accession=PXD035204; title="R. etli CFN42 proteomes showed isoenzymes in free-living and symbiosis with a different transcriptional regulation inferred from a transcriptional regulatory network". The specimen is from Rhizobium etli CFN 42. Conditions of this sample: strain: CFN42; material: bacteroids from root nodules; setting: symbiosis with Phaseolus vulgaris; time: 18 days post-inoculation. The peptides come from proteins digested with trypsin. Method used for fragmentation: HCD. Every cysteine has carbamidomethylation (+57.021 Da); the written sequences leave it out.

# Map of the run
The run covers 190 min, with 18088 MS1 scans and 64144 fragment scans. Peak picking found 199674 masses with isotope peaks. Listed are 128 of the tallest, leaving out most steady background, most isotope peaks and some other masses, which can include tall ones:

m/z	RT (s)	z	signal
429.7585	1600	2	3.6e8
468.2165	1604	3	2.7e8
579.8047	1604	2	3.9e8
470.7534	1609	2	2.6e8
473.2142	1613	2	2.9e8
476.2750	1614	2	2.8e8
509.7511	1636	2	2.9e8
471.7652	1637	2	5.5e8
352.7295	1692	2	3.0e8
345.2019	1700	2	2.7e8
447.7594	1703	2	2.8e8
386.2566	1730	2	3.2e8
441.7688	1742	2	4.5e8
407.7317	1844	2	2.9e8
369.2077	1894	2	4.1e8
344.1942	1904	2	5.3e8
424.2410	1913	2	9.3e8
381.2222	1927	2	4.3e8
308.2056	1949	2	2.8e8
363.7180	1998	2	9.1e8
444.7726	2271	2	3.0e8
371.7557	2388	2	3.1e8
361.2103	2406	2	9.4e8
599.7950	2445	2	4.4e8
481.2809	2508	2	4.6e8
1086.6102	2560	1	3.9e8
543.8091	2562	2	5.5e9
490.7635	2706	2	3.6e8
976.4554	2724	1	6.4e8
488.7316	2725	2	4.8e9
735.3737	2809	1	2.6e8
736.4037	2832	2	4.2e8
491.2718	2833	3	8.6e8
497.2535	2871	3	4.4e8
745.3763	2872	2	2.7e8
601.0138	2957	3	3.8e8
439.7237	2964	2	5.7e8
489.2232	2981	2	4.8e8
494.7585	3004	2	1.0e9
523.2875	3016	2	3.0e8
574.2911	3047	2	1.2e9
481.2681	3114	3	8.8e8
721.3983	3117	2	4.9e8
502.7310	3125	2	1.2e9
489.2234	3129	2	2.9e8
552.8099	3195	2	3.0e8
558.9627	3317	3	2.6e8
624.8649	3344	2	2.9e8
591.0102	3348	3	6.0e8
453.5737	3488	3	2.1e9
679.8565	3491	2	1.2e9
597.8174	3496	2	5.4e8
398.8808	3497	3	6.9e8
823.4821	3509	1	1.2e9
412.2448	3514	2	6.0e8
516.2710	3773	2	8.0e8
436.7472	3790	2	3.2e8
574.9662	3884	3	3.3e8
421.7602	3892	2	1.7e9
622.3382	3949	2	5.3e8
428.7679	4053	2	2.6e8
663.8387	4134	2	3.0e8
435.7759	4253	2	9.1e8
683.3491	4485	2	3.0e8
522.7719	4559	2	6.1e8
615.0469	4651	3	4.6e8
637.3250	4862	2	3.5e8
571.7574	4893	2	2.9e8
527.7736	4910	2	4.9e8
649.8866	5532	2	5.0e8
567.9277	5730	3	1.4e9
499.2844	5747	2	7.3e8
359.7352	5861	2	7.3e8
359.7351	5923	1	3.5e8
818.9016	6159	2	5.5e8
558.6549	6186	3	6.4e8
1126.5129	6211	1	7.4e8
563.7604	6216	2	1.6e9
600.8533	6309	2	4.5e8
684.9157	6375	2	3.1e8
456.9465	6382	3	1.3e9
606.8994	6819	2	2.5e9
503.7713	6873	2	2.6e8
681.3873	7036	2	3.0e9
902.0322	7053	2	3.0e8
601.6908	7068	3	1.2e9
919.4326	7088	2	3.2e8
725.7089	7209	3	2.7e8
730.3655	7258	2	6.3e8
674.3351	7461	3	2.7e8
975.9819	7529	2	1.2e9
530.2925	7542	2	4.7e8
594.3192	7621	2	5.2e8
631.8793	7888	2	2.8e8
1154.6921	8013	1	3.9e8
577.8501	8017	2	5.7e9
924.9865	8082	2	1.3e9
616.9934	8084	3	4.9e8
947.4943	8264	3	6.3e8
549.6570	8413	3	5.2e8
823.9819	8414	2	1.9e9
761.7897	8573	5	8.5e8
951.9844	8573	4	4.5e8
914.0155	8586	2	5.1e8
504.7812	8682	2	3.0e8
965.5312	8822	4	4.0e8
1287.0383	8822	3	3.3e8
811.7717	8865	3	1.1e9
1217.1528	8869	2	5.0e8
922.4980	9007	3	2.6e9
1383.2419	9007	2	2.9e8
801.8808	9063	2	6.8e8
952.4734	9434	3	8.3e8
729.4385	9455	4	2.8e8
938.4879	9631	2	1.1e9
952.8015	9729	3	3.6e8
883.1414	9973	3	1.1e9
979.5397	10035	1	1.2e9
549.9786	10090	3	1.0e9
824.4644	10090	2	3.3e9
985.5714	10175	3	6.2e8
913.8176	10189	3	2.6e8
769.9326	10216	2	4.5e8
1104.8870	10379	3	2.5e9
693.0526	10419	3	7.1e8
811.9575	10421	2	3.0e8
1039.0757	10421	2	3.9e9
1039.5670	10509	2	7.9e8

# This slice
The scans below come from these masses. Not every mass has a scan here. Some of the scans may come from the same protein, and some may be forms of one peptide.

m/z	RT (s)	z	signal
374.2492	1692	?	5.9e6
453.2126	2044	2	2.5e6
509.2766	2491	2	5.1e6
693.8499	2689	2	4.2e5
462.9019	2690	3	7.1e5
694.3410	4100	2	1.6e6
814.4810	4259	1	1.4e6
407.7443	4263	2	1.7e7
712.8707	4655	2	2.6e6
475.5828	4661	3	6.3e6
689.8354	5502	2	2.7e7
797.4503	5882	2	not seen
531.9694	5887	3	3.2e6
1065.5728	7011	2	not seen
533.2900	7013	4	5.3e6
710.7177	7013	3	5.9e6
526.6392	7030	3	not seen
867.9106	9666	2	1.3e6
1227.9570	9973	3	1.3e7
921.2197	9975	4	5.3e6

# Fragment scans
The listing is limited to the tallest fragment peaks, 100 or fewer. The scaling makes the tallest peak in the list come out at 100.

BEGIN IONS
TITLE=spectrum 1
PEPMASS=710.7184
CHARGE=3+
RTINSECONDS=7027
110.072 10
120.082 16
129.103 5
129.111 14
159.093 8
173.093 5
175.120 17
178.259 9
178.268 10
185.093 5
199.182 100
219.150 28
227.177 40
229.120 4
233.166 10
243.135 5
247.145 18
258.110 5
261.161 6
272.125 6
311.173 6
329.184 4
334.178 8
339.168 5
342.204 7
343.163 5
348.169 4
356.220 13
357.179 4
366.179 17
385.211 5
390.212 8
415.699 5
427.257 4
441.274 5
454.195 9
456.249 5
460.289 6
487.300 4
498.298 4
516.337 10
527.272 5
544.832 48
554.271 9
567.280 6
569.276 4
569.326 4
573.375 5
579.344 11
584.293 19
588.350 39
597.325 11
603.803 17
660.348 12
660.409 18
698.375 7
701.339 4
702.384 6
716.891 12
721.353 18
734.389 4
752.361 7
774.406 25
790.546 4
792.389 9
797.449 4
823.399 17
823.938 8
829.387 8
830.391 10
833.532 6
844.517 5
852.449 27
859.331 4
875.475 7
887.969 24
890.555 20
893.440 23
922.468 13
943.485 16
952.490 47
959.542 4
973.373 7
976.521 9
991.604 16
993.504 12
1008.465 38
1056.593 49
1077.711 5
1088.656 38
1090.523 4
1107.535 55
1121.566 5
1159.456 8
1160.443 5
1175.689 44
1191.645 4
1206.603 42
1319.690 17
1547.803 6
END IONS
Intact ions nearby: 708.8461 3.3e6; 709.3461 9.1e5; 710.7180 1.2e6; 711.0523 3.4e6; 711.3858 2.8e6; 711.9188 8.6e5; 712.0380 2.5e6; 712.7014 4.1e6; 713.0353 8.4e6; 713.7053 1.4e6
Peak assignments: Imm-H (110.072) | internal TA (173.093) | y1 (175.120) | a2 (199.182) | b2 (227.177) | internal DL (229.120) | internal IE (243.135) | internal EAG (258.110) | internal GVD (272.125) | internal DLL (342.204) | internal AGVD (343.163) | b3 (356.220) | internal EAGV (357.179) | internal GVDL (385.211) | y3 (390.212) | b4 (427.257) | internal VDLL (441.274) | y4 (527.272) | y10++ (554.271) | y5 (584.293) | y11++ (603.803) | y12++ (660.348) | b7 (698.375) | y13++ (716.891) | y6 (721.353) | y14++ (774.406) | y7 (792.389) | y15++ (823.938) | y16++ (852.449) | y17++ (887.969) | y8 (893.440) | y18-H2O++ (943.485) | y18++ (952.490) | y9 (1008.465) | y10 (1107.535) | y11 (1206.603) | y12 (1319.690) | y14 (1547.803)
ID: LIEAGVDLLVVDTAHGHSQR 99%
Protein: Inosine-5'-monophosphate dehydrogenase (guaB, Q2KC31)

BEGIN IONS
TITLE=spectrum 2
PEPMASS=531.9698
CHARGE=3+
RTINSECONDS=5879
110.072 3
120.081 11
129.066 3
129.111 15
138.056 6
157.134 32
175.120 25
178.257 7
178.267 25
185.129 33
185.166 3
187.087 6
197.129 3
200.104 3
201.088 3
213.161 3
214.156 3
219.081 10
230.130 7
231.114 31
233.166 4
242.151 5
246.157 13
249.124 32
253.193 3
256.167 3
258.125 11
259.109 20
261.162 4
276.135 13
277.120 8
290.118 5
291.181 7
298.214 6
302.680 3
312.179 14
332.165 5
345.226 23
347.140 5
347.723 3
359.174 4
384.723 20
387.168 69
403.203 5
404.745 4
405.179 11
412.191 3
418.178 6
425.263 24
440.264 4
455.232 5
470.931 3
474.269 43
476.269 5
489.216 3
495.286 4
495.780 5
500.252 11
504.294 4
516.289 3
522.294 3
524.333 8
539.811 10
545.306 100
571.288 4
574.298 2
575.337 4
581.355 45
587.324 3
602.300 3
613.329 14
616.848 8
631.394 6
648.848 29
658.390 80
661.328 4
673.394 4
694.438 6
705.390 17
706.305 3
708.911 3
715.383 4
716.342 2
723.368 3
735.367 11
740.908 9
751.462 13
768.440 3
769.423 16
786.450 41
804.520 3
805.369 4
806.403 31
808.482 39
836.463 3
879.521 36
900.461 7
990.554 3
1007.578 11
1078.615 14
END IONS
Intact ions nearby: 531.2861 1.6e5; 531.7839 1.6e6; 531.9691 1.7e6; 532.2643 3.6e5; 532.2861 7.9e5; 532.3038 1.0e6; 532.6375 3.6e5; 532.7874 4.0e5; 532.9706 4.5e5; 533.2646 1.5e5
Peak assignments: Imm-H (110.072) | a2 (157.134) | y1 (175.120) | b2 (185.129) | internal AIA (256.167) | internal AM[Oxidation]A (290.118) | y5++ (291.181) | b3 (298.214) | y2 (312.179) | internal IAM[Oxidation] (332.165) | internal M[Oxidation]AQ (347.140) | y6++ (347.723) | internal AIAM[Oxidation] (403.203) | y8++ (404.745) | internal AM[Oxidation]AQ (418.178) | y3 (425.263) | y9++ (440.264) | y10-NH3++ (495.780) | y10++ (504.294) | b5 (516.289) | y4 (524.333) | y11++ (539.811) | y5 (581.355) | b6 (587.324) | y12++ (613.329) | y13-CH4SO++ (616.848) | y13++ (648.848) | y14-CH4SO++ (673.394) | y6 (694.438) | y14++ (705.390) | y15-CH4SO++ (708.911) | b7 (715.383) | y15++ (740.908) | y7 (751.462) | y8 (808.482) | b10-CH4SO (836.463) | y9 (879.521) | b10 (900.461) | y10-NH3 (990.554) | y10 (1007.578) | y11 (1078.615)
ID: LAIAM[Oxidation]AQAGGLGVIHR 99%
Protein: Inosine-5'-monophosphate dehydrogenase (guaB, Q2KC31)
Apparently also in the isolation window: EFQLAEVAR (2+), giving y2 (246.157) | b2 (277.120) | y3 (345.226) | b3 (405.179) | y4 (474.269) | y5 (545.306) | y6 (658.390) | y7 (786.450)

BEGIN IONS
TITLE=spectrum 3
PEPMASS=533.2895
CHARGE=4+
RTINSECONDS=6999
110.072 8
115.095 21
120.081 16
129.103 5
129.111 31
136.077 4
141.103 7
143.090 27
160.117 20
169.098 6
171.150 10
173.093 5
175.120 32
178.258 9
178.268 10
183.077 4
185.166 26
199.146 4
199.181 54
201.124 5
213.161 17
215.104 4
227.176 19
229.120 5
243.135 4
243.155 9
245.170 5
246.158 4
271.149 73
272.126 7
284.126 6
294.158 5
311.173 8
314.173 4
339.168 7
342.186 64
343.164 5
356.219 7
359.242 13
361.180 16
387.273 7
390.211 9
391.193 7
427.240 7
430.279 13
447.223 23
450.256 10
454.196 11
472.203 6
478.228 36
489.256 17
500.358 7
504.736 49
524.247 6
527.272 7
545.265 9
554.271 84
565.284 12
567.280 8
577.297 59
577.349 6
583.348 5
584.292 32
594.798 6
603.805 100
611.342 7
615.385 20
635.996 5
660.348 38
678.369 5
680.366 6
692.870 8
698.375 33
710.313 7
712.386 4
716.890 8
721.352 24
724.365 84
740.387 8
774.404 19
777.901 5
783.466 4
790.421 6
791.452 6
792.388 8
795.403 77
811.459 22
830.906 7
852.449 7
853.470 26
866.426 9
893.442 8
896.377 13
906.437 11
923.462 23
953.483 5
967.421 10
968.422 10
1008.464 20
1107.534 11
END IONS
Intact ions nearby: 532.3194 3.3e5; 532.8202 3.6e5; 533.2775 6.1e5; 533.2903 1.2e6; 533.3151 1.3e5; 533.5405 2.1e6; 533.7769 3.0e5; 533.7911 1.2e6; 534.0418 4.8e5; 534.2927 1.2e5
Same neutral mass as scan 1, in a different charge state and at about the same time. Shared peaks include scan 1's y9, y10, y10++, y11++, y12++, y13++, y14++ and y16++.
Peak assignments: Imm-H (110.072) | y1 (175.120) | a2 (199.181) | b2 (227.176) | internal GVD (272.126) | internal IEA (314.173) | internal AGVD (343.164) | b3 (356.219) | y6++ (361.180) | y3 (390.211) | y8++ (447.223) | y9++ (504.736) | y4 (527.272) | y10-H2O++ (545.265) | y10++ (554.271) | b6 (583.348) | y5 (584.292) | y11-H2O++ (594.798) | y11++ (603.805) | y12++ (660.348) | b7-H2O (680.366) | b7 (698.375) | y13++ (716.890) | y6 (721.352) | y14++ (774.404) | a8 (783.466) | y7 (792.388) | b8 (811.459) | y16++ (852.449) | y8 (893.442) | y9 (1008.464) | y10 (1107.534)
ID: LIEAGVDLLVVDTAHGHSQR 99%
Protein: Inosine-5'-monophosphate dehydrogenase (guaB, Q2KC31)

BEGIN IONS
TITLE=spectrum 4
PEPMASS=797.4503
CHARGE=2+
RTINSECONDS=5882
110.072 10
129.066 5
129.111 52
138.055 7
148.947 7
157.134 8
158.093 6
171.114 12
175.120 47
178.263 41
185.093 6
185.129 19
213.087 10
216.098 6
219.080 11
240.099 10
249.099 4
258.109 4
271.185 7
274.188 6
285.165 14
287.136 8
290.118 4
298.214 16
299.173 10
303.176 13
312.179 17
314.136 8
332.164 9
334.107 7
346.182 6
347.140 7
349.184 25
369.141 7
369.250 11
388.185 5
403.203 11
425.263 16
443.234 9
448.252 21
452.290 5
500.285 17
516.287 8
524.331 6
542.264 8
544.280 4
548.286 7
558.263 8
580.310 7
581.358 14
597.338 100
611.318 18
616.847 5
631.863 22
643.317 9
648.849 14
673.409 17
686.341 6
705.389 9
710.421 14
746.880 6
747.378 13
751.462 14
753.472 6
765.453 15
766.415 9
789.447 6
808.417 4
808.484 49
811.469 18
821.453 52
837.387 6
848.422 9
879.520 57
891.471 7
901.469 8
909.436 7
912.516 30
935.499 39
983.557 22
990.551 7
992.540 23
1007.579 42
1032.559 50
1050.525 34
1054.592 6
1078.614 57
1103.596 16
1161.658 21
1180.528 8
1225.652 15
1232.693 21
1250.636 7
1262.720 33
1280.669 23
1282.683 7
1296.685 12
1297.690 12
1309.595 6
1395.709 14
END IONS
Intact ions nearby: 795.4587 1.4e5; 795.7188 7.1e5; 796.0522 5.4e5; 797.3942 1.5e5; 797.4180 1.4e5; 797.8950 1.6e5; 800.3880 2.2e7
Same neutral mass as scan 2, in a different charge state and at about the same time. Recurring here: that scan's y5, y7, y8, y9, y10, y11, y13++ and y14++.
Peak assignments: Imm-H (110.072) | a2 (157.134) | y1-NH3 (158.093) | y1 (175.120) | b2 (185.129) | internal AM[Oxidation]A (290.118) | b3 (298.214) | internal AGGL (299.173) | y2 (312.179) | internal IAM[Oxidation] (332.164) | internal M[Oxidation]AQ (347.140) | b4 (369.250) | internal AIAM[Oxidation] (403.203) | y3 (425.263) | b5-CH4SO (452.290) | b5 (516.287) | y4 (524.331) | y5 (581.358) | y13-CH4SO++ (616.847) | y13++ (648.849) | y14++ (705.389) | y7 (751.462) | precursor-CH4SO++ (765.453) | y8 (808.484) | y9 (879.520) | y10-NH3 (990.551) | y10 (1007.579) | y11 (1078.614) | y12-CH4SO (1161.658) | y12 (1225.652) | y13-CH4SO (1232.693) | y13 (1296.685) | y13 M+1 (1297.690)
ID: LAIAM[Oxidation]AQAGGLGVIHR 99%
Protein: Inosine-5'-monophosphate dehydrogenase (guaB, Q2KC31)

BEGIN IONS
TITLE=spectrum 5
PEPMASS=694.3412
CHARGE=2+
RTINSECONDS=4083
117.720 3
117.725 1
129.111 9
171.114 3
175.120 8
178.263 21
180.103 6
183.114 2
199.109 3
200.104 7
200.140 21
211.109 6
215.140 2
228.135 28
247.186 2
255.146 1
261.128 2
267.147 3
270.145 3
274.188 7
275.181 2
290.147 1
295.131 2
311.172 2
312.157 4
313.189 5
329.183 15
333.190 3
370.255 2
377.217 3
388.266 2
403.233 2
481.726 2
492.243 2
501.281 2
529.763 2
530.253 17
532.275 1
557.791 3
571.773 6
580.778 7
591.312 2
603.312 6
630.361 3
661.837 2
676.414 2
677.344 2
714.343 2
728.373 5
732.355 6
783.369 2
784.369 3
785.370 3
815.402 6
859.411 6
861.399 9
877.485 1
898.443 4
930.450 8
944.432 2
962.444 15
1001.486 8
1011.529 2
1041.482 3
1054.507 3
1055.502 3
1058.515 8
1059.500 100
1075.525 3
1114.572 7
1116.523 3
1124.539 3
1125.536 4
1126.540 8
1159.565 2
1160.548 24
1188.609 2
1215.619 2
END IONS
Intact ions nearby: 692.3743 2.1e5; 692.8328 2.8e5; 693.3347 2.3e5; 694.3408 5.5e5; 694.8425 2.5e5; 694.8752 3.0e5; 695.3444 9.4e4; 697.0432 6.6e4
Peak assignments: internal TP-CO (171.114) | y1 (175.120) | internal TP (199.109) | a2 (200.140) | b2-NH3 (211.109) | internal LT (215.140) | b2 (228.135) | y2 (274.188) | b3-H2O (311.172) | b3-NH3 (312.157) | b3 (329.183) | y3 (403.233) | y8++ (481.726) | y9++ (530.253) | y4 (532.275) | y10-H2O++ (571.773) | y10++ (580.778) | y5 (603.312) | y6-H2O (714.343) | y6 (732.355) | b7 (785.370) | y7 (861.399) | y8-H2O (944.432) | y8 (962.444) | y9-H2O (1041.482) | y9 (1059.500) | y10 (1160.548)
ID: NLTPTEQ[Deamidated]AEEVR 99%
Protein: Inosine-5'-monophosphate dehydrogenase (guaB, Q2KC31)

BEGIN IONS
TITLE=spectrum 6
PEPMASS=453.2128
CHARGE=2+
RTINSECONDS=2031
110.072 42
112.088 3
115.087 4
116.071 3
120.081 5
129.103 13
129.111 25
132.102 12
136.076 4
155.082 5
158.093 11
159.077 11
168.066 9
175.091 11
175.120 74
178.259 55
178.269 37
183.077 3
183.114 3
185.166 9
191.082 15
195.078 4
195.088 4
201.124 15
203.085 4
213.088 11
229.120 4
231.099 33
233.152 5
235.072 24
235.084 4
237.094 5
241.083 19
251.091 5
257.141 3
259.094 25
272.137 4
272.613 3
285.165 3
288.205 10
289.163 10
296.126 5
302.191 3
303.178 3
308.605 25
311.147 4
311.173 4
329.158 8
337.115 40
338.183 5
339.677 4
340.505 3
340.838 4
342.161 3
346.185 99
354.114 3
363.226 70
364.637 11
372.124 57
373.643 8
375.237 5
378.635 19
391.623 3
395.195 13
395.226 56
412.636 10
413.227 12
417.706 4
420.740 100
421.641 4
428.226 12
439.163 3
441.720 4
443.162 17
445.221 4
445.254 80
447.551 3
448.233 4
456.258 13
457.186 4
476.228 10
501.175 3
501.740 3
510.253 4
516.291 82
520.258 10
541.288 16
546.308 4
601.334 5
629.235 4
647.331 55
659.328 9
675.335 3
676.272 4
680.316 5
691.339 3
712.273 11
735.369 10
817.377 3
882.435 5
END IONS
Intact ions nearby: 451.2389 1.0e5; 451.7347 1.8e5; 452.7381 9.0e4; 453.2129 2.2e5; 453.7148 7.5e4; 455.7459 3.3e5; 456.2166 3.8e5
Peak assignments: Imm-R-NH3 (112.088) | y1-NH3 (158.093) | y1 (175.120) | a2 (231.099) | b2-H2O (241.083) | b2 (259.094) | y2-NH3 (272.137) | y2 (289.163) | y3-NH3 (329.158) | y3 (346.185) | b3-H2O (372.124) | y4-NH3 (428.226) | b4-H2O (443.162) | y4 (445.254) | y5 (516.291) | y6 (647.331)
ID: EEMAVGNR 99%
Protein: Transport secretion system IV, VirB4 protein (virB4a, Q2K2D4)

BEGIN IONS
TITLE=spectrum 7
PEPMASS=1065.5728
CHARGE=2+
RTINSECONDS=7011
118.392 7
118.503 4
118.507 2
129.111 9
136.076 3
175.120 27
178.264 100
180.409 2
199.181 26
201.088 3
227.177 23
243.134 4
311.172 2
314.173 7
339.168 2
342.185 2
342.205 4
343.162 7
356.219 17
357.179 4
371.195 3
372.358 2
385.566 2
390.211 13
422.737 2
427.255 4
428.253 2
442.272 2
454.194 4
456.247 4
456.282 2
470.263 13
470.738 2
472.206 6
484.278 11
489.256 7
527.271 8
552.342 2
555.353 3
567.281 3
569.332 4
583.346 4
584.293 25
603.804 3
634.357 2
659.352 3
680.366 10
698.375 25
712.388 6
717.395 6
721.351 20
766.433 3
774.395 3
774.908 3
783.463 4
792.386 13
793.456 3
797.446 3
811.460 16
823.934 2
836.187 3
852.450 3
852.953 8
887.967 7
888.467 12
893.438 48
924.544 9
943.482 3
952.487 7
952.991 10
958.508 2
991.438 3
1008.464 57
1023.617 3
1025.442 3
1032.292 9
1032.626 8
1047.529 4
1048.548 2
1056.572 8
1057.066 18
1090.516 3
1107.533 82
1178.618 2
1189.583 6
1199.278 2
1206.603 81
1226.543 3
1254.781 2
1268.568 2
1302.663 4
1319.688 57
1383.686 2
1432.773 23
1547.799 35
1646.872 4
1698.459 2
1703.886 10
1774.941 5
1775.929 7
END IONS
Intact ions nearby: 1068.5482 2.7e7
Same neutral mass as scan 3, at another charge and at about the same time. The peaks in common include that scan's y5, y6, y7, y8, y9, y10, y11++ and y16++.
Peak assignments: y1 (175.120) | a2 (199.181) | internal EA (201.088) | b2 (227.177) | internal IE (243.134) | internal IEA (314.173) | internal DLL (342.205) | internal AGVD (343.162) | b3 (356.219) | internal EAGV (357.179) | internal IEAG (371.195) | y3 (390.211) | b4 (427.255) | a5 (456.282) | b5 (484.278) | y4 (527.271) | a6 (555.353) | b6 (583.346) | y5 (584.293) | y11++ (603.804) | b7-H2O (680.366) | b7 (698.375) | y6 (721.351) | a8 (783.463) | y7 (792.386) | b8-H2O (793.456) | b8 (811.460) | y15++ (823.934) | y16++ (852.450) | y17++ (887.967) | y17++ M+1 (888.467) | y8 (893.438) | b9 (924.544) | y18-H2O++ (943.482) | y18++ (952.487) | y18++ M+1 (952.991) | y9-NH3 (991.438) | y9 (1008.464) | b10 (1023.617) | precursor-H2O++ (1056.572) | precursor-NH3++ (1057.066) | y10-NH3 (1090.516) | y10 (1107.533) | y11-NH3 (1189.583) | y11 (1206.603) | y12-NH3 (1302.663) | y12 (1319.688) | y13 (1432.773) | y14 (1547.799) | y15 (1646.872) | y16 (1703.886) | y17 (1774.941) | y17 M+1 (1775.929)
ID: LIEAGVDLLVVDTAHGHSQR 99%
Protein: Inosine-5'-monophosphate dehydrogenase (guaB, Q2KC31)

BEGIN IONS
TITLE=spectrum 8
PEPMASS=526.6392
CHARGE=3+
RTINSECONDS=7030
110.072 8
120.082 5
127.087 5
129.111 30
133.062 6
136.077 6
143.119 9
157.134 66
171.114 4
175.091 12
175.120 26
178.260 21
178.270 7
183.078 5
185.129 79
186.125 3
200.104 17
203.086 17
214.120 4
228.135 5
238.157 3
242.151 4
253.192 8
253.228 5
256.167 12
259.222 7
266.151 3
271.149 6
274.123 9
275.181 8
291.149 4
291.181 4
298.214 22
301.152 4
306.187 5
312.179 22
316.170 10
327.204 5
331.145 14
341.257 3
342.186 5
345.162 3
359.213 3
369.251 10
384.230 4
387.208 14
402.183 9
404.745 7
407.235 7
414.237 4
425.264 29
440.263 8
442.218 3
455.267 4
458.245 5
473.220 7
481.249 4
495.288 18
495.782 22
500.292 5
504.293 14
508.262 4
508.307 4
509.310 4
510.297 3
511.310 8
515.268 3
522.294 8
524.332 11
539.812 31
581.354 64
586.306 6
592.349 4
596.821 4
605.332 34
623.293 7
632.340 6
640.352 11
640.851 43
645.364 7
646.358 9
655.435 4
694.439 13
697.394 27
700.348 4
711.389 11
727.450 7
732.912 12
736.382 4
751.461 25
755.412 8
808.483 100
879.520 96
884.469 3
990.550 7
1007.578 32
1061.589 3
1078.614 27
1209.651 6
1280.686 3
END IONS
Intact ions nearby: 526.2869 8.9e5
Compared with scan 4, the neutral mass is about 15.99 Da lighter. Shared peaks include that scan's y3, y4, y5, y7, y8, y9, y10 and y11. Shifted by that mass, divided by the ion's charge: that scan's b5 to 500.292, y12 to 1209.651, y13 to 1280.686, y13++ to 640.851, y14++ to 697.394.
Peak assignments: Imm-H (110.072) | internal GL-CO (143.119) | a2 (157.134) | internal GL (171.114) | internal AM-CO (175.091) | y1 (175.120) | b2 (185.129) | internal AQ (200.104) | internal AM (203.086) | internal GGL (228.135) | internal AIA (256.167) | internal AMA (274.123) | y5++ (291.181) | b3 (298.214) | y2 (312.179) | internal IAM (316.170) | internal GLGV (327.204) | internal MAQ (331.145) | a4 (341.257) | b4 (369.251) | internal AIAM (387.208) | internal AMAQ (402.183) | y8++ (404.745) | y3 (425.264) | y9++ (440.263) | y10-NH3++ (495.782) | b5 (500.292) | y10++ (504.293) | y4 (524.332) | y11++ (539.812) | y5 (581.354) | y12-NH3++ (596.821) | y12++ (605.332) | y13-NH3++ (632.340) | y13++ (640.851) | y6 (694.439) | y14++ (697.394) | y15++ (732.912) | y7 (751.461) | y8 (808.483) | y9 (879.520) | b10 (884.469) | y10-NH3 (990.550) | y10 (1007.578) | y11-NH3 (1061.589) | y11 (1078.614) | y12 (1209.651) | y13 (1280.686)
ID: LAIAMAQAGGLGVIHR 99%
Protein: Inosine-5'-monophosphate dehydrogenase (guaB, Q2KC31)

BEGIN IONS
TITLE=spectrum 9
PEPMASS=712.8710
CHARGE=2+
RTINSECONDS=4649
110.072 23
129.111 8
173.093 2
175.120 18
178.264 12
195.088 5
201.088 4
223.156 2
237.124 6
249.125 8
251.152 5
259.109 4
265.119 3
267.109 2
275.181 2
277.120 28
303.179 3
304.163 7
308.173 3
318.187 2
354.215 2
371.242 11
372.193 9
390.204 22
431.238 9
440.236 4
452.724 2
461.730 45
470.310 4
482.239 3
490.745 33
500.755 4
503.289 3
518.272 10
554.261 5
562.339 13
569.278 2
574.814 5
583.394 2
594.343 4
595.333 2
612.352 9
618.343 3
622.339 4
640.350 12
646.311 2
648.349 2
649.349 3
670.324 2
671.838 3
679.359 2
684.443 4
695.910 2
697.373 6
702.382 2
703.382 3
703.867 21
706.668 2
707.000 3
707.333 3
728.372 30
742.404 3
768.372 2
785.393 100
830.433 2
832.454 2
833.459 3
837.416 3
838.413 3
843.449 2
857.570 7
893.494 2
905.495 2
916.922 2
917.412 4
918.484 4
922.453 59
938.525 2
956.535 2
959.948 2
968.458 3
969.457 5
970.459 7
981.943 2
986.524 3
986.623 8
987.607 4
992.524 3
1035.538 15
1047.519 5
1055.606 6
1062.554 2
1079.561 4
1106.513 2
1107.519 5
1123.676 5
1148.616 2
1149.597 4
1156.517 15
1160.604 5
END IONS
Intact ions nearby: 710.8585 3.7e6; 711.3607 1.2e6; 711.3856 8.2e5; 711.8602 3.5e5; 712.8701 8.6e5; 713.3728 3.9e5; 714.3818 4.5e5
Peak assignments: Imm-H (110.072) | internal AE-CO (173.093) | y1 (175.120) | internal HG (195.088) | internal AE (201.088) | internal LH-CO (223.156) | a2 (249.125) | internal LH (251.152) | b2-H2O (259.109) | b2 (277.120) | y3 (303.179) | internal LHG (308.173) | b3-H2O (372.193) | b3 (390.204) | y5 (431.238) | y10-H2O++ (452.724) | y10++ (461.730) | b4 (503.289) | y11++ (518.272) | y12++ (574.814) | a5 (612.352) | b5-H2O (622.339) | b5 (640.350) | y13++ (648.349) | b6-H2O (679.359) | b6 (697.373) | precursor-H2O++ (703.867) | y8 (728.372) | y9-NH3 (768.372) | y9 (785.393) | y10 (922.453) | y11 (1035.538) | y12 (1148.616)
ID: EFLLHGPAEGAGAR 99%
Protein: Transport secretion system IV, VirB4 protein (virB4a, Q2K2D4)

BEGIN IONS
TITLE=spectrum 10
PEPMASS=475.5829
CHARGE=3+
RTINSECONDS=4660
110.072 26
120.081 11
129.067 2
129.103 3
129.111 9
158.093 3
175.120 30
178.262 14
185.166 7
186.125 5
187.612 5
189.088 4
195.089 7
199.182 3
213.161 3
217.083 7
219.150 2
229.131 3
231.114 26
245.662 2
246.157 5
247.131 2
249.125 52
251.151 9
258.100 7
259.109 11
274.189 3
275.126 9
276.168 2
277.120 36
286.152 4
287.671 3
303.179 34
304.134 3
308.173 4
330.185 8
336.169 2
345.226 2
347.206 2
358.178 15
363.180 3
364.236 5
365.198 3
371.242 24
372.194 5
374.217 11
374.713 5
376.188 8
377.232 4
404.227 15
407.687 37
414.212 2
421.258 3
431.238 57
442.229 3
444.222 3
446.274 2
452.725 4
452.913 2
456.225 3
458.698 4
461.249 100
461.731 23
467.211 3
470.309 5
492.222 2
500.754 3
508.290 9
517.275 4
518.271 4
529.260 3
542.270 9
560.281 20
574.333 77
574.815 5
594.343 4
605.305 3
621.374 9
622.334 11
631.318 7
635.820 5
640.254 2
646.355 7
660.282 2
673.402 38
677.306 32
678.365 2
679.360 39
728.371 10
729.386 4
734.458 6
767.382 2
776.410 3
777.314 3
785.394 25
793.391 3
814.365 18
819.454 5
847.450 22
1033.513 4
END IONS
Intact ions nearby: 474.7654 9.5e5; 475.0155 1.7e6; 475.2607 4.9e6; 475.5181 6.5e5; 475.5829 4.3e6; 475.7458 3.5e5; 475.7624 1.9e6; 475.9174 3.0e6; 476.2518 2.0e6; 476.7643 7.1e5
Same neutral mass as scan 9, in a different charge state and at about the same time. Recurring here: scan 9's y1, y3, y5, y8, y9, y10++, y11++ and y12++.
Peak assignments: Imm-H (110.072) | Imm-F (120.081) | internal GA (129.067) | y1-NH3 (158.093) | y1 (175.120) | y4++ (187.612) | internal HG (195.089) | y2-NH3 (229.131) | y2 (246.157) | a2 (249.125) | internal LH (251.151) | b2-H2O (259.109) | b2 (277.120) | y3-NH3 (286.152) | y3 (303.179) | internal LHG (308.173) | internal HGPA (363.180) | internal LLH (364.236) | b3-H2O (372.194) | y4 (374.217) | y5-NH3 (414.212) | internal LLHG (421.258) | y5 (431.238) | y10-H2O++ (452.725) | y10++ (461.731) | y11++ (518.271) | y6-H2O (542.270) | y6 (560.281) | y12++ (574.815) | b5-H2O (622.334) | y7 (631.318) | b6-H2O (679.360) | y8 (728.371) | y9-H2O (767.382) | b7-H2O (776.410) | y9 (785.394) | b8-H2O (847.450) | b10-H2O (1033.513)
ID: EFLLHGPAEGAGAR 99%
Protein: Transport secretion system IV, VirB4 protein (virB4a, Q2K2D4)

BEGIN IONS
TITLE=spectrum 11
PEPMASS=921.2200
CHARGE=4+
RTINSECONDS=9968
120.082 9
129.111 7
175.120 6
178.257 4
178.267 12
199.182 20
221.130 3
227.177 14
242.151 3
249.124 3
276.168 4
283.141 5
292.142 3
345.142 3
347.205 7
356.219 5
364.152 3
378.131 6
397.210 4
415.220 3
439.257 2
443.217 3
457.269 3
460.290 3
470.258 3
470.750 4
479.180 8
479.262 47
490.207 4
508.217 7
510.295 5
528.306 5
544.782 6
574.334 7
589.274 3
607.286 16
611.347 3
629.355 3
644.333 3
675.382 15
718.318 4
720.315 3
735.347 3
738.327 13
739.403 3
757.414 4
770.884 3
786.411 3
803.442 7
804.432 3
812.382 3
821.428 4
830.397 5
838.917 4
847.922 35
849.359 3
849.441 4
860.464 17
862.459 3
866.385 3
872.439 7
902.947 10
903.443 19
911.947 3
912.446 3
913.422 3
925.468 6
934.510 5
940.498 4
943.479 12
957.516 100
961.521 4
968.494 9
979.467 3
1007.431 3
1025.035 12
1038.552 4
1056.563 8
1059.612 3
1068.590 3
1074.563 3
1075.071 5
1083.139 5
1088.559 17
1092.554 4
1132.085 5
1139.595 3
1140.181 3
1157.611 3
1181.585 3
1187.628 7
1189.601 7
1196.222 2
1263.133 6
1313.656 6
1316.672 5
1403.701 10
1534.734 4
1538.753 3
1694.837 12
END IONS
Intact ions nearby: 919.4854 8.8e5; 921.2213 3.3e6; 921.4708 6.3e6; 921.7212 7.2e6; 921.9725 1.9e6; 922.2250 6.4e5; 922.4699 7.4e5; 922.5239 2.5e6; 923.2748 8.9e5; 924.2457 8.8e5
Peak assignments: Imm-F (120.082) | y1 (175.120) | a2 (199.182) | internal TF-CO (221.130) | b2 (227.177) | internal LQ (242.151) | internal TF (249.124) | y2 (276.168) | internal QPG (283.141) | internal PGH (292.142) | internal TGAD (345.142) | y3 (347.205) | b3 (356.219) | internal TFD (364.152) | internal FDD (378.131) | internal IETA (415.220) | b4-H2O (439.257) | internal DDVL (443.217) | b4 (457.269) | y4 (460.290) | y9-H2O++ (470.258) | y9-NH3++ (470.750) | internal TFDD (479.180) | y9++ (479.262) | internal PGHSE (508.217) | b5-H2O (510.295) | b5 (528.306) | y10++ (544.782) | y5 (574.334) | internal PGHSEV (607.286) | b6-H2O (611.347) | b6 (629.355) | y6 (675.382) | b8-H2O (739.403) | b8 (757.414) | y14++ (770.884) | y7-NH3 (786.411) | y7 (803.442) | y16-H2O++ (838.917) | y16++ (847.922) | y8 (860.464) | b9 (872.439) | y17-H2O++ (902.947) | y17-NH3++ (903.443) | y17++ (911.947) | y17++ M+1 (912.446) | b10-H2O (925.468) | y9-NH3 (940.498) | b10 (943.479) | y9 (957.516) | y18++ (968.494) | y19++ (1025.035) | b11-H2O (1038.552) | b11 (1056.563) | y20++ (1074.563) | y20++ M+1 (1075.071) | y10 (1088.559) | y21++ (1132.085) | b12-H2O (1139.595) | b12 (1157.611) | y11 (1187.628) | y22++ (1189.601) | y23++ (1263.133) | y24++ (1313.656) | y12 (1316.672) | y13 (1403.701) | b15 (1534.734) | y16 (1694.837)
ID: IIETATGADALTFDDVLLQPGHSEVMPGQTNIATR 99%
Protein: Inosine-5'-monophosphate dehydrogenase (guaB, Q2KC31)

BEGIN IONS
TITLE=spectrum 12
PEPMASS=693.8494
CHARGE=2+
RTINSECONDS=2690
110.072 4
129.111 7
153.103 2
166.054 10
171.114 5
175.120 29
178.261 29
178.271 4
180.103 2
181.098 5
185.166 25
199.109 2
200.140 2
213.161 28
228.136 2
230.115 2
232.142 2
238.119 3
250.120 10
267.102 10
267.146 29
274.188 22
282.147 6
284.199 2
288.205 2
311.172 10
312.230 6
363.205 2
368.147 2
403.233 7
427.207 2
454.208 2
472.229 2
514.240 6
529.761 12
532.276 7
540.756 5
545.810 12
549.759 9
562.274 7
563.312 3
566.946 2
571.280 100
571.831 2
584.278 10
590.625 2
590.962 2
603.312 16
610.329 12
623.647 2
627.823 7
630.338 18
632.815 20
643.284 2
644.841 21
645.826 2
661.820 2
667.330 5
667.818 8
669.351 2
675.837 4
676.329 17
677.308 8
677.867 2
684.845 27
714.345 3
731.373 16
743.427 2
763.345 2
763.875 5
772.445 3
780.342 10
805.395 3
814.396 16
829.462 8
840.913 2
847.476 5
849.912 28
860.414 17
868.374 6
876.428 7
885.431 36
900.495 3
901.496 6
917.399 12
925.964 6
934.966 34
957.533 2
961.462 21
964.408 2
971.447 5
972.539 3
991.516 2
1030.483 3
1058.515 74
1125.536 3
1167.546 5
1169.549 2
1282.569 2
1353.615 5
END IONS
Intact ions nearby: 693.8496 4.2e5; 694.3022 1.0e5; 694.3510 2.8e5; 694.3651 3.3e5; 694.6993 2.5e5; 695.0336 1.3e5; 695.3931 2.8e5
Against scan 5, the neutral mass is about 0.98 Da lighter. Recurring here: that scan's b2, y1, y2, y3, y4 and y5. Shifted by that mass, divided by the ion's charge: scan 5's y6 to 731.373, y7 to 860.414, y8 to 961.462, y9 to 1058.515, y9++ to 529.761.
Peak assignments: y1 (175.120) | a2 (200.140) | b2 (228.136) | y2 (274.188) | b3-H2O (311.172) | y3 (403.233) | y8-H2O++ (472.229) | y9++ (529.761) | y4 (532.276) | y10-H2O++ (571.280) | y5 (603.312) | y11-H2O++ (627.823) | precursor-H2O++ (684.845) | y6-NH3 (714.345) | y6 (731.373) | y7 (860.414) | y8 (961.462) | y9 (1058.515)
ID: NLTPTEQAEEVR 99%
Protein: Inosine-5'-monophosphate dehydrogenase (guaB, Q2KC31)

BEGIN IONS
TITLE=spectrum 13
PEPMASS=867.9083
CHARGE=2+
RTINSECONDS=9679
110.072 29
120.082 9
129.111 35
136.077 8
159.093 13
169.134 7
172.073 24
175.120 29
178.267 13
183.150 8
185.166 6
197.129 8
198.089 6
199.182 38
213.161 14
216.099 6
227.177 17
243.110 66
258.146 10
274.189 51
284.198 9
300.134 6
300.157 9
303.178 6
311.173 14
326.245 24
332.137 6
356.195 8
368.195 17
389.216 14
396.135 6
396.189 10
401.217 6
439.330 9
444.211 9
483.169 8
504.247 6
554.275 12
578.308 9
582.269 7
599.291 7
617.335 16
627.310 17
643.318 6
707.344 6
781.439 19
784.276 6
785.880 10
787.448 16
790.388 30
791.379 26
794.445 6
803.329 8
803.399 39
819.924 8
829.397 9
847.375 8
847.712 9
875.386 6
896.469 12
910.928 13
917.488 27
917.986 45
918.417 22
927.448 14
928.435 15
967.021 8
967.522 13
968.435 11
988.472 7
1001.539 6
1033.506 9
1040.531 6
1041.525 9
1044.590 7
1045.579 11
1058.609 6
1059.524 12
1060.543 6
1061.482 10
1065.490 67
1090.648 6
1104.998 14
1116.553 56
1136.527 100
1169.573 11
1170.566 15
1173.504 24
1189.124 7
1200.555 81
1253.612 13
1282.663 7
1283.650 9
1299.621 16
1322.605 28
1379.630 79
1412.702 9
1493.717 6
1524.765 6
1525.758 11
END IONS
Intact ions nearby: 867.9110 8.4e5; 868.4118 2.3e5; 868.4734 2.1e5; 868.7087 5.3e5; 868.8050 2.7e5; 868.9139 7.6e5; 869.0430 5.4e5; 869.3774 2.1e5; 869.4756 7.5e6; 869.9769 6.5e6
Peak assignments: Imm-F (120.082) | Imm-W (159.093) | b2 (172.073) | y1 (175.120) | b3 (243.110) | y2 (274.189) | internal GEL (300.157) | b4 (356.195) | y3 (389.216) | b5-NH3 (396.189) | y4 (504.247) | b6-NH3 (582.269) | y5 (617.335) | y7 (803.399) | y8 (918.417) | y9 (1065.490) | y10 (1136.527) | y11 (1322.605) | y12 (1379.630)
ID: GNALGWAFDGELDDVR 99%
Protein: Transport secretion system IV, VirB4 protein (virB4a, Q2K2D4)

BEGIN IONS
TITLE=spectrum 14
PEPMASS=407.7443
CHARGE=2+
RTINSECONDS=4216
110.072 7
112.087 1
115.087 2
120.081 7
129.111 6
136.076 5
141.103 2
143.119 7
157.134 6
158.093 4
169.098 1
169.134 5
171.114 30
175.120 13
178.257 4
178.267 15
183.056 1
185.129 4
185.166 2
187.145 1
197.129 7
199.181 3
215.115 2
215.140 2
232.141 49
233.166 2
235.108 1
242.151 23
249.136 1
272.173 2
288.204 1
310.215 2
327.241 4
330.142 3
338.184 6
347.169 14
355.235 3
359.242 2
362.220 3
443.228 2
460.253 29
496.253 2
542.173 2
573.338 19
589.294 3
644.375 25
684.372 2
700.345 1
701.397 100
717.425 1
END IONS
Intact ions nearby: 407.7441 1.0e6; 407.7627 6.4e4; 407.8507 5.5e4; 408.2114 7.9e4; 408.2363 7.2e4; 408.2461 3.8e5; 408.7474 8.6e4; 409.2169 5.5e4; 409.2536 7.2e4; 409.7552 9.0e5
Peak assignments: Imm-R-NH3 (112.087) | a2 (143.119) | internal AL-CO (157.134) | y1-NH3 (158.093) | b2 (171.114) | y1 (175.120) | internal AL (185.129) | y2-NH3 (215.115) | y2 (232.141) | b3 (242.151) | a4 (327.241) | y3-NH3 (330.142) | y3 (347.169) | b4 (355.235) | y4-NH3 (443.228) | y4 (460.253) | y5 (573.338) | y6 (644.375) | y7-NH3 (684.372) | y7 (701.397)
ID: IGALLDGR 99%
Protein: Transport secretion system IV, VirB4 protein (virB4a, Q2K2D4)

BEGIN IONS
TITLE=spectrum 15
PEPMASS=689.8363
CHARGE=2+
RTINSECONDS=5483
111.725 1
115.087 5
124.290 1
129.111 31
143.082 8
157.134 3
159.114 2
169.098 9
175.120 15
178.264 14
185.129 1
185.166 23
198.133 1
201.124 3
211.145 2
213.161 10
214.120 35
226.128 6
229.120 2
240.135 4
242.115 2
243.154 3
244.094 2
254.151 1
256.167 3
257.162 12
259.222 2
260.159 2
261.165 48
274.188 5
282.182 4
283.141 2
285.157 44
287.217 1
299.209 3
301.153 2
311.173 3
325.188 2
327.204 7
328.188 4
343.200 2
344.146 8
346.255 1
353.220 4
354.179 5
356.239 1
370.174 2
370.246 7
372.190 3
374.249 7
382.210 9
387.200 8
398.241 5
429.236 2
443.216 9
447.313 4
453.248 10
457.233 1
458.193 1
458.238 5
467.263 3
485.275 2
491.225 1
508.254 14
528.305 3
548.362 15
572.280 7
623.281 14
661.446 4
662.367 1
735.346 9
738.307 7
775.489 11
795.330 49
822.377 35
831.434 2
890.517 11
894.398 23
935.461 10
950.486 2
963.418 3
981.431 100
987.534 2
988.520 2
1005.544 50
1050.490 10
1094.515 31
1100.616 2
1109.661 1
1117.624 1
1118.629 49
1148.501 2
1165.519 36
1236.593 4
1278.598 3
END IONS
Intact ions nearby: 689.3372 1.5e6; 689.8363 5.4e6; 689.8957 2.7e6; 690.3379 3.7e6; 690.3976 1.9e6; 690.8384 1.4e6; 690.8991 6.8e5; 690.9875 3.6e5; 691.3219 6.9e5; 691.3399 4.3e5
Peak assignments: a2 (115.087) | b2 (143.082) | y1 (175.120) | b3 (214.120) | internal AAI (256.167) | a4 (257.162) | b4 (285.157) | internal AAAI (327.204) | internal AAIS (343.200) | a5 (370.246) | b5 (398.241) | b6-H2O (467.263) | b6 (485.275) | y4 (508.254) | y5 (623.281) | y6 (738.307) | y7 (795.330) | y8 (894.398) | y9-H2O (963.418) | y9 (981.431) | y10 (1094.515) | y12 (1236.593)
ID: AAAAISVGDDGFER 99%
Protein: Inosine-5'-monophosphate dehydrogenase (guaB, Q2KC31)

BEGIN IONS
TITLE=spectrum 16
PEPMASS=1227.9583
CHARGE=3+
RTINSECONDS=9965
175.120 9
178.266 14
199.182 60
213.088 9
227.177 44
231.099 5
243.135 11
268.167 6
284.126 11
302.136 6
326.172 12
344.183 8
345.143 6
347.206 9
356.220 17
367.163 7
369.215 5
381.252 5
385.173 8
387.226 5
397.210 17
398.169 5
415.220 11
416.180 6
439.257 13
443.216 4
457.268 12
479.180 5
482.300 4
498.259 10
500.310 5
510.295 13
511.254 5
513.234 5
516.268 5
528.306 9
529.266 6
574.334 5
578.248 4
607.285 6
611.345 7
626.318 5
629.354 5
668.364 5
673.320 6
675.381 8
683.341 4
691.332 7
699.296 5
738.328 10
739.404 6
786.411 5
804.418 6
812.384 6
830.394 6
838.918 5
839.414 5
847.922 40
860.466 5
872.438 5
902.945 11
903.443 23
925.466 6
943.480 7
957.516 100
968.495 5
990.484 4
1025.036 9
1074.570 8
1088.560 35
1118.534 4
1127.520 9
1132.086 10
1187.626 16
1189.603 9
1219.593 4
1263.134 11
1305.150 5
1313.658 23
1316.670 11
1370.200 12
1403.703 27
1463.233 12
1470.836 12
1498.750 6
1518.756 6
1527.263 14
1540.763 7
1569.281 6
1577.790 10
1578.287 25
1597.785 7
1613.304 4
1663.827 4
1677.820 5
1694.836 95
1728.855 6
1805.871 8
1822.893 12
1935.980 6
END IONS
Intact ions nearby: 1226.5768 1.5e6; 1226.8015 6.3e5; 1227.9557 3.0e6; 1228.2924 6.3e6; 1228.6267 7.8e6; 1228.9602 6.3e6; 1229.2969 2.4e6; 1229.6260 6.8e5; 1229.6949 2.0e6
The same neutral mass as scan 11, at another charge and at about the same time. Shared peaks include scan 11's y16++, y18++, y19++, y20++, y21++, y22++, y23++ and y24++.
Peak assignments: y1 (175.120) | a2 (199.182) | internal ET-H2O (213.088) | b2 (227.177) | internal ET (231.099) | internal IE (243.135) | internal ETA-H2O (284.126) | internal ETA (302.136) | internal IET-H2O (326.172) | internal IET (344.183) | internal TGAD (345.143) | y3 (347.206) | b3 (356.220) | internal IETA (415.220) | b4-H2O (439.257) | internal DDVL (443.216) | b4 (457.268) | internal TFDD (479.180) | a5 (500.310) | b5-H2O (510.295) | b5 (528.306) | y5 (574.334) | internal PGHSEV (607.285) | b6-H2O (611.345) | b6 (629.354) | b7-H2O (668.364) | y6 (675.381) | b8-H2O (739.404) | y7-NH3 (786.411) | y16-H2O++ (838.918) | y16-NH3++ (839.414) | y16++ (847.922) | y8 (860.466) | b9 (872.438) | y17-H2O++ (902.945) | y17-NH3++ (903.443) | b10-H2O (925.466) | b10 (943.480) | y9 (957.516) | y18++ (968.495) | y19++ (1025.036) | y20++ (1074.570) | y10 (1088.560) | y21++ (1132.086) | y11 (1187.626) | y22++ (1189.603) | y23++ (1263.134) | y24-NH3++ (1305.150) | y24++ (1313.658) | y12 (1316.670) | y25++ (1370.200) | y13 (1403.703) | y27++ (1463.233) | y28++ (1498.750) | y29-NH3++ (1518.756) | y29++ (1527.263) | y14 (1540.763) | y30-NH3++ (1569.281) | y30++ (1577.790) | y30++ M+1 (1578.287) | y15 (1597.785) | y31++ (1613.304) | y32++ (1663.827) | y16-NH3 (1677.820) | y16 (1694.836) | y17-NH3 (1805.871) | y17 (1822.893) | y18 (1935.980)
ID: IIETATGADALTFDDVLLQPGHSEVMPGQTNIATR 99%
Protein: Inosine-5'-monophosphate dehydrogenase (guaB, Q2KC31)

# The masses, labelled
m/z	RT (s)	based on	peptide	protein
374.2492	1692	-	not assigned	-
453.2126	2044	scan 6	EEMAVGNR	virB4a
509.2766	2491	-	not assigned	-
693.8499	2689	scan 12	NLTPTEQAEEVR	guaB
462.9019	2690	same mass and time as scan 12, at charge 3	NLTPTEQAEEVR	guaB
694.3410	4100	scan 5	NLTPTEQ[Deamidated]AEEVR	guaB
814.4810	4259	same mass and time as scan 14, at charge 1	IGALLDGR	virB4a
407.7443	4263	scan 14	IGALLDGR	virB4a
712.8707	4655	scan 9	EFLLHGPAEGAGAR	virB4a
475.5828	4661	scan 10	EFLLHGPAEGAGAR	virB4a
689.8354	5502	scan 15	AAAAISVGDDGFER	guaB
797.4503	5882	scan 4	LAIAM[Oxidation]AQAGGLGVIHR	guaB
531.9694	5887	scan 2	LAIAM[Oxidation]AQAGGLGVIHR	guaB
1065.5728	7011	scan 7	LIEAGVDLLVVDTAHGHSQR	guaB
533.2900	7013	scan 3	LIEAGVDLLVVDTAHGHSQR	guaB
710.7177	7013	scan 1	LIEAGVDLLVVDTAHGHSQR	guaB
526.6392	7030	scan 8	LAIAMAQAGGLGVIHR	guaB
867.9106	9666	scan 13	GNALGWAFDGELDDVR	virB4a
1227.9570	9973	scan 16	IIETATGADALTFDDVLLQPGHSEVMPGQTNIATR	guaB
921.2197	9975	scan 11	IIETATGADALTFDDVLLQPGHSEVMPGQTNIATR	guaB

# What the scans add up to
- Scans 1, 2, 3, 4, 5, 7, 8, 11, 12, 15 and 16: 5 peptides of Inosine-5'-monophosphate dehydrogenase (guaB, Q2KC31). These scans cover residues 4-38, 62-89, 224-237 and 241-260 of its 494 residues.
- Scans 6, 9, 10, 13 and 14: 4 peptides of Transport secretion system IV, VirB4 protein (virB4a, Q2K2D4). These scans cover residues 554-567, 574-589, 620-627 and 718-725 of its 789 residues.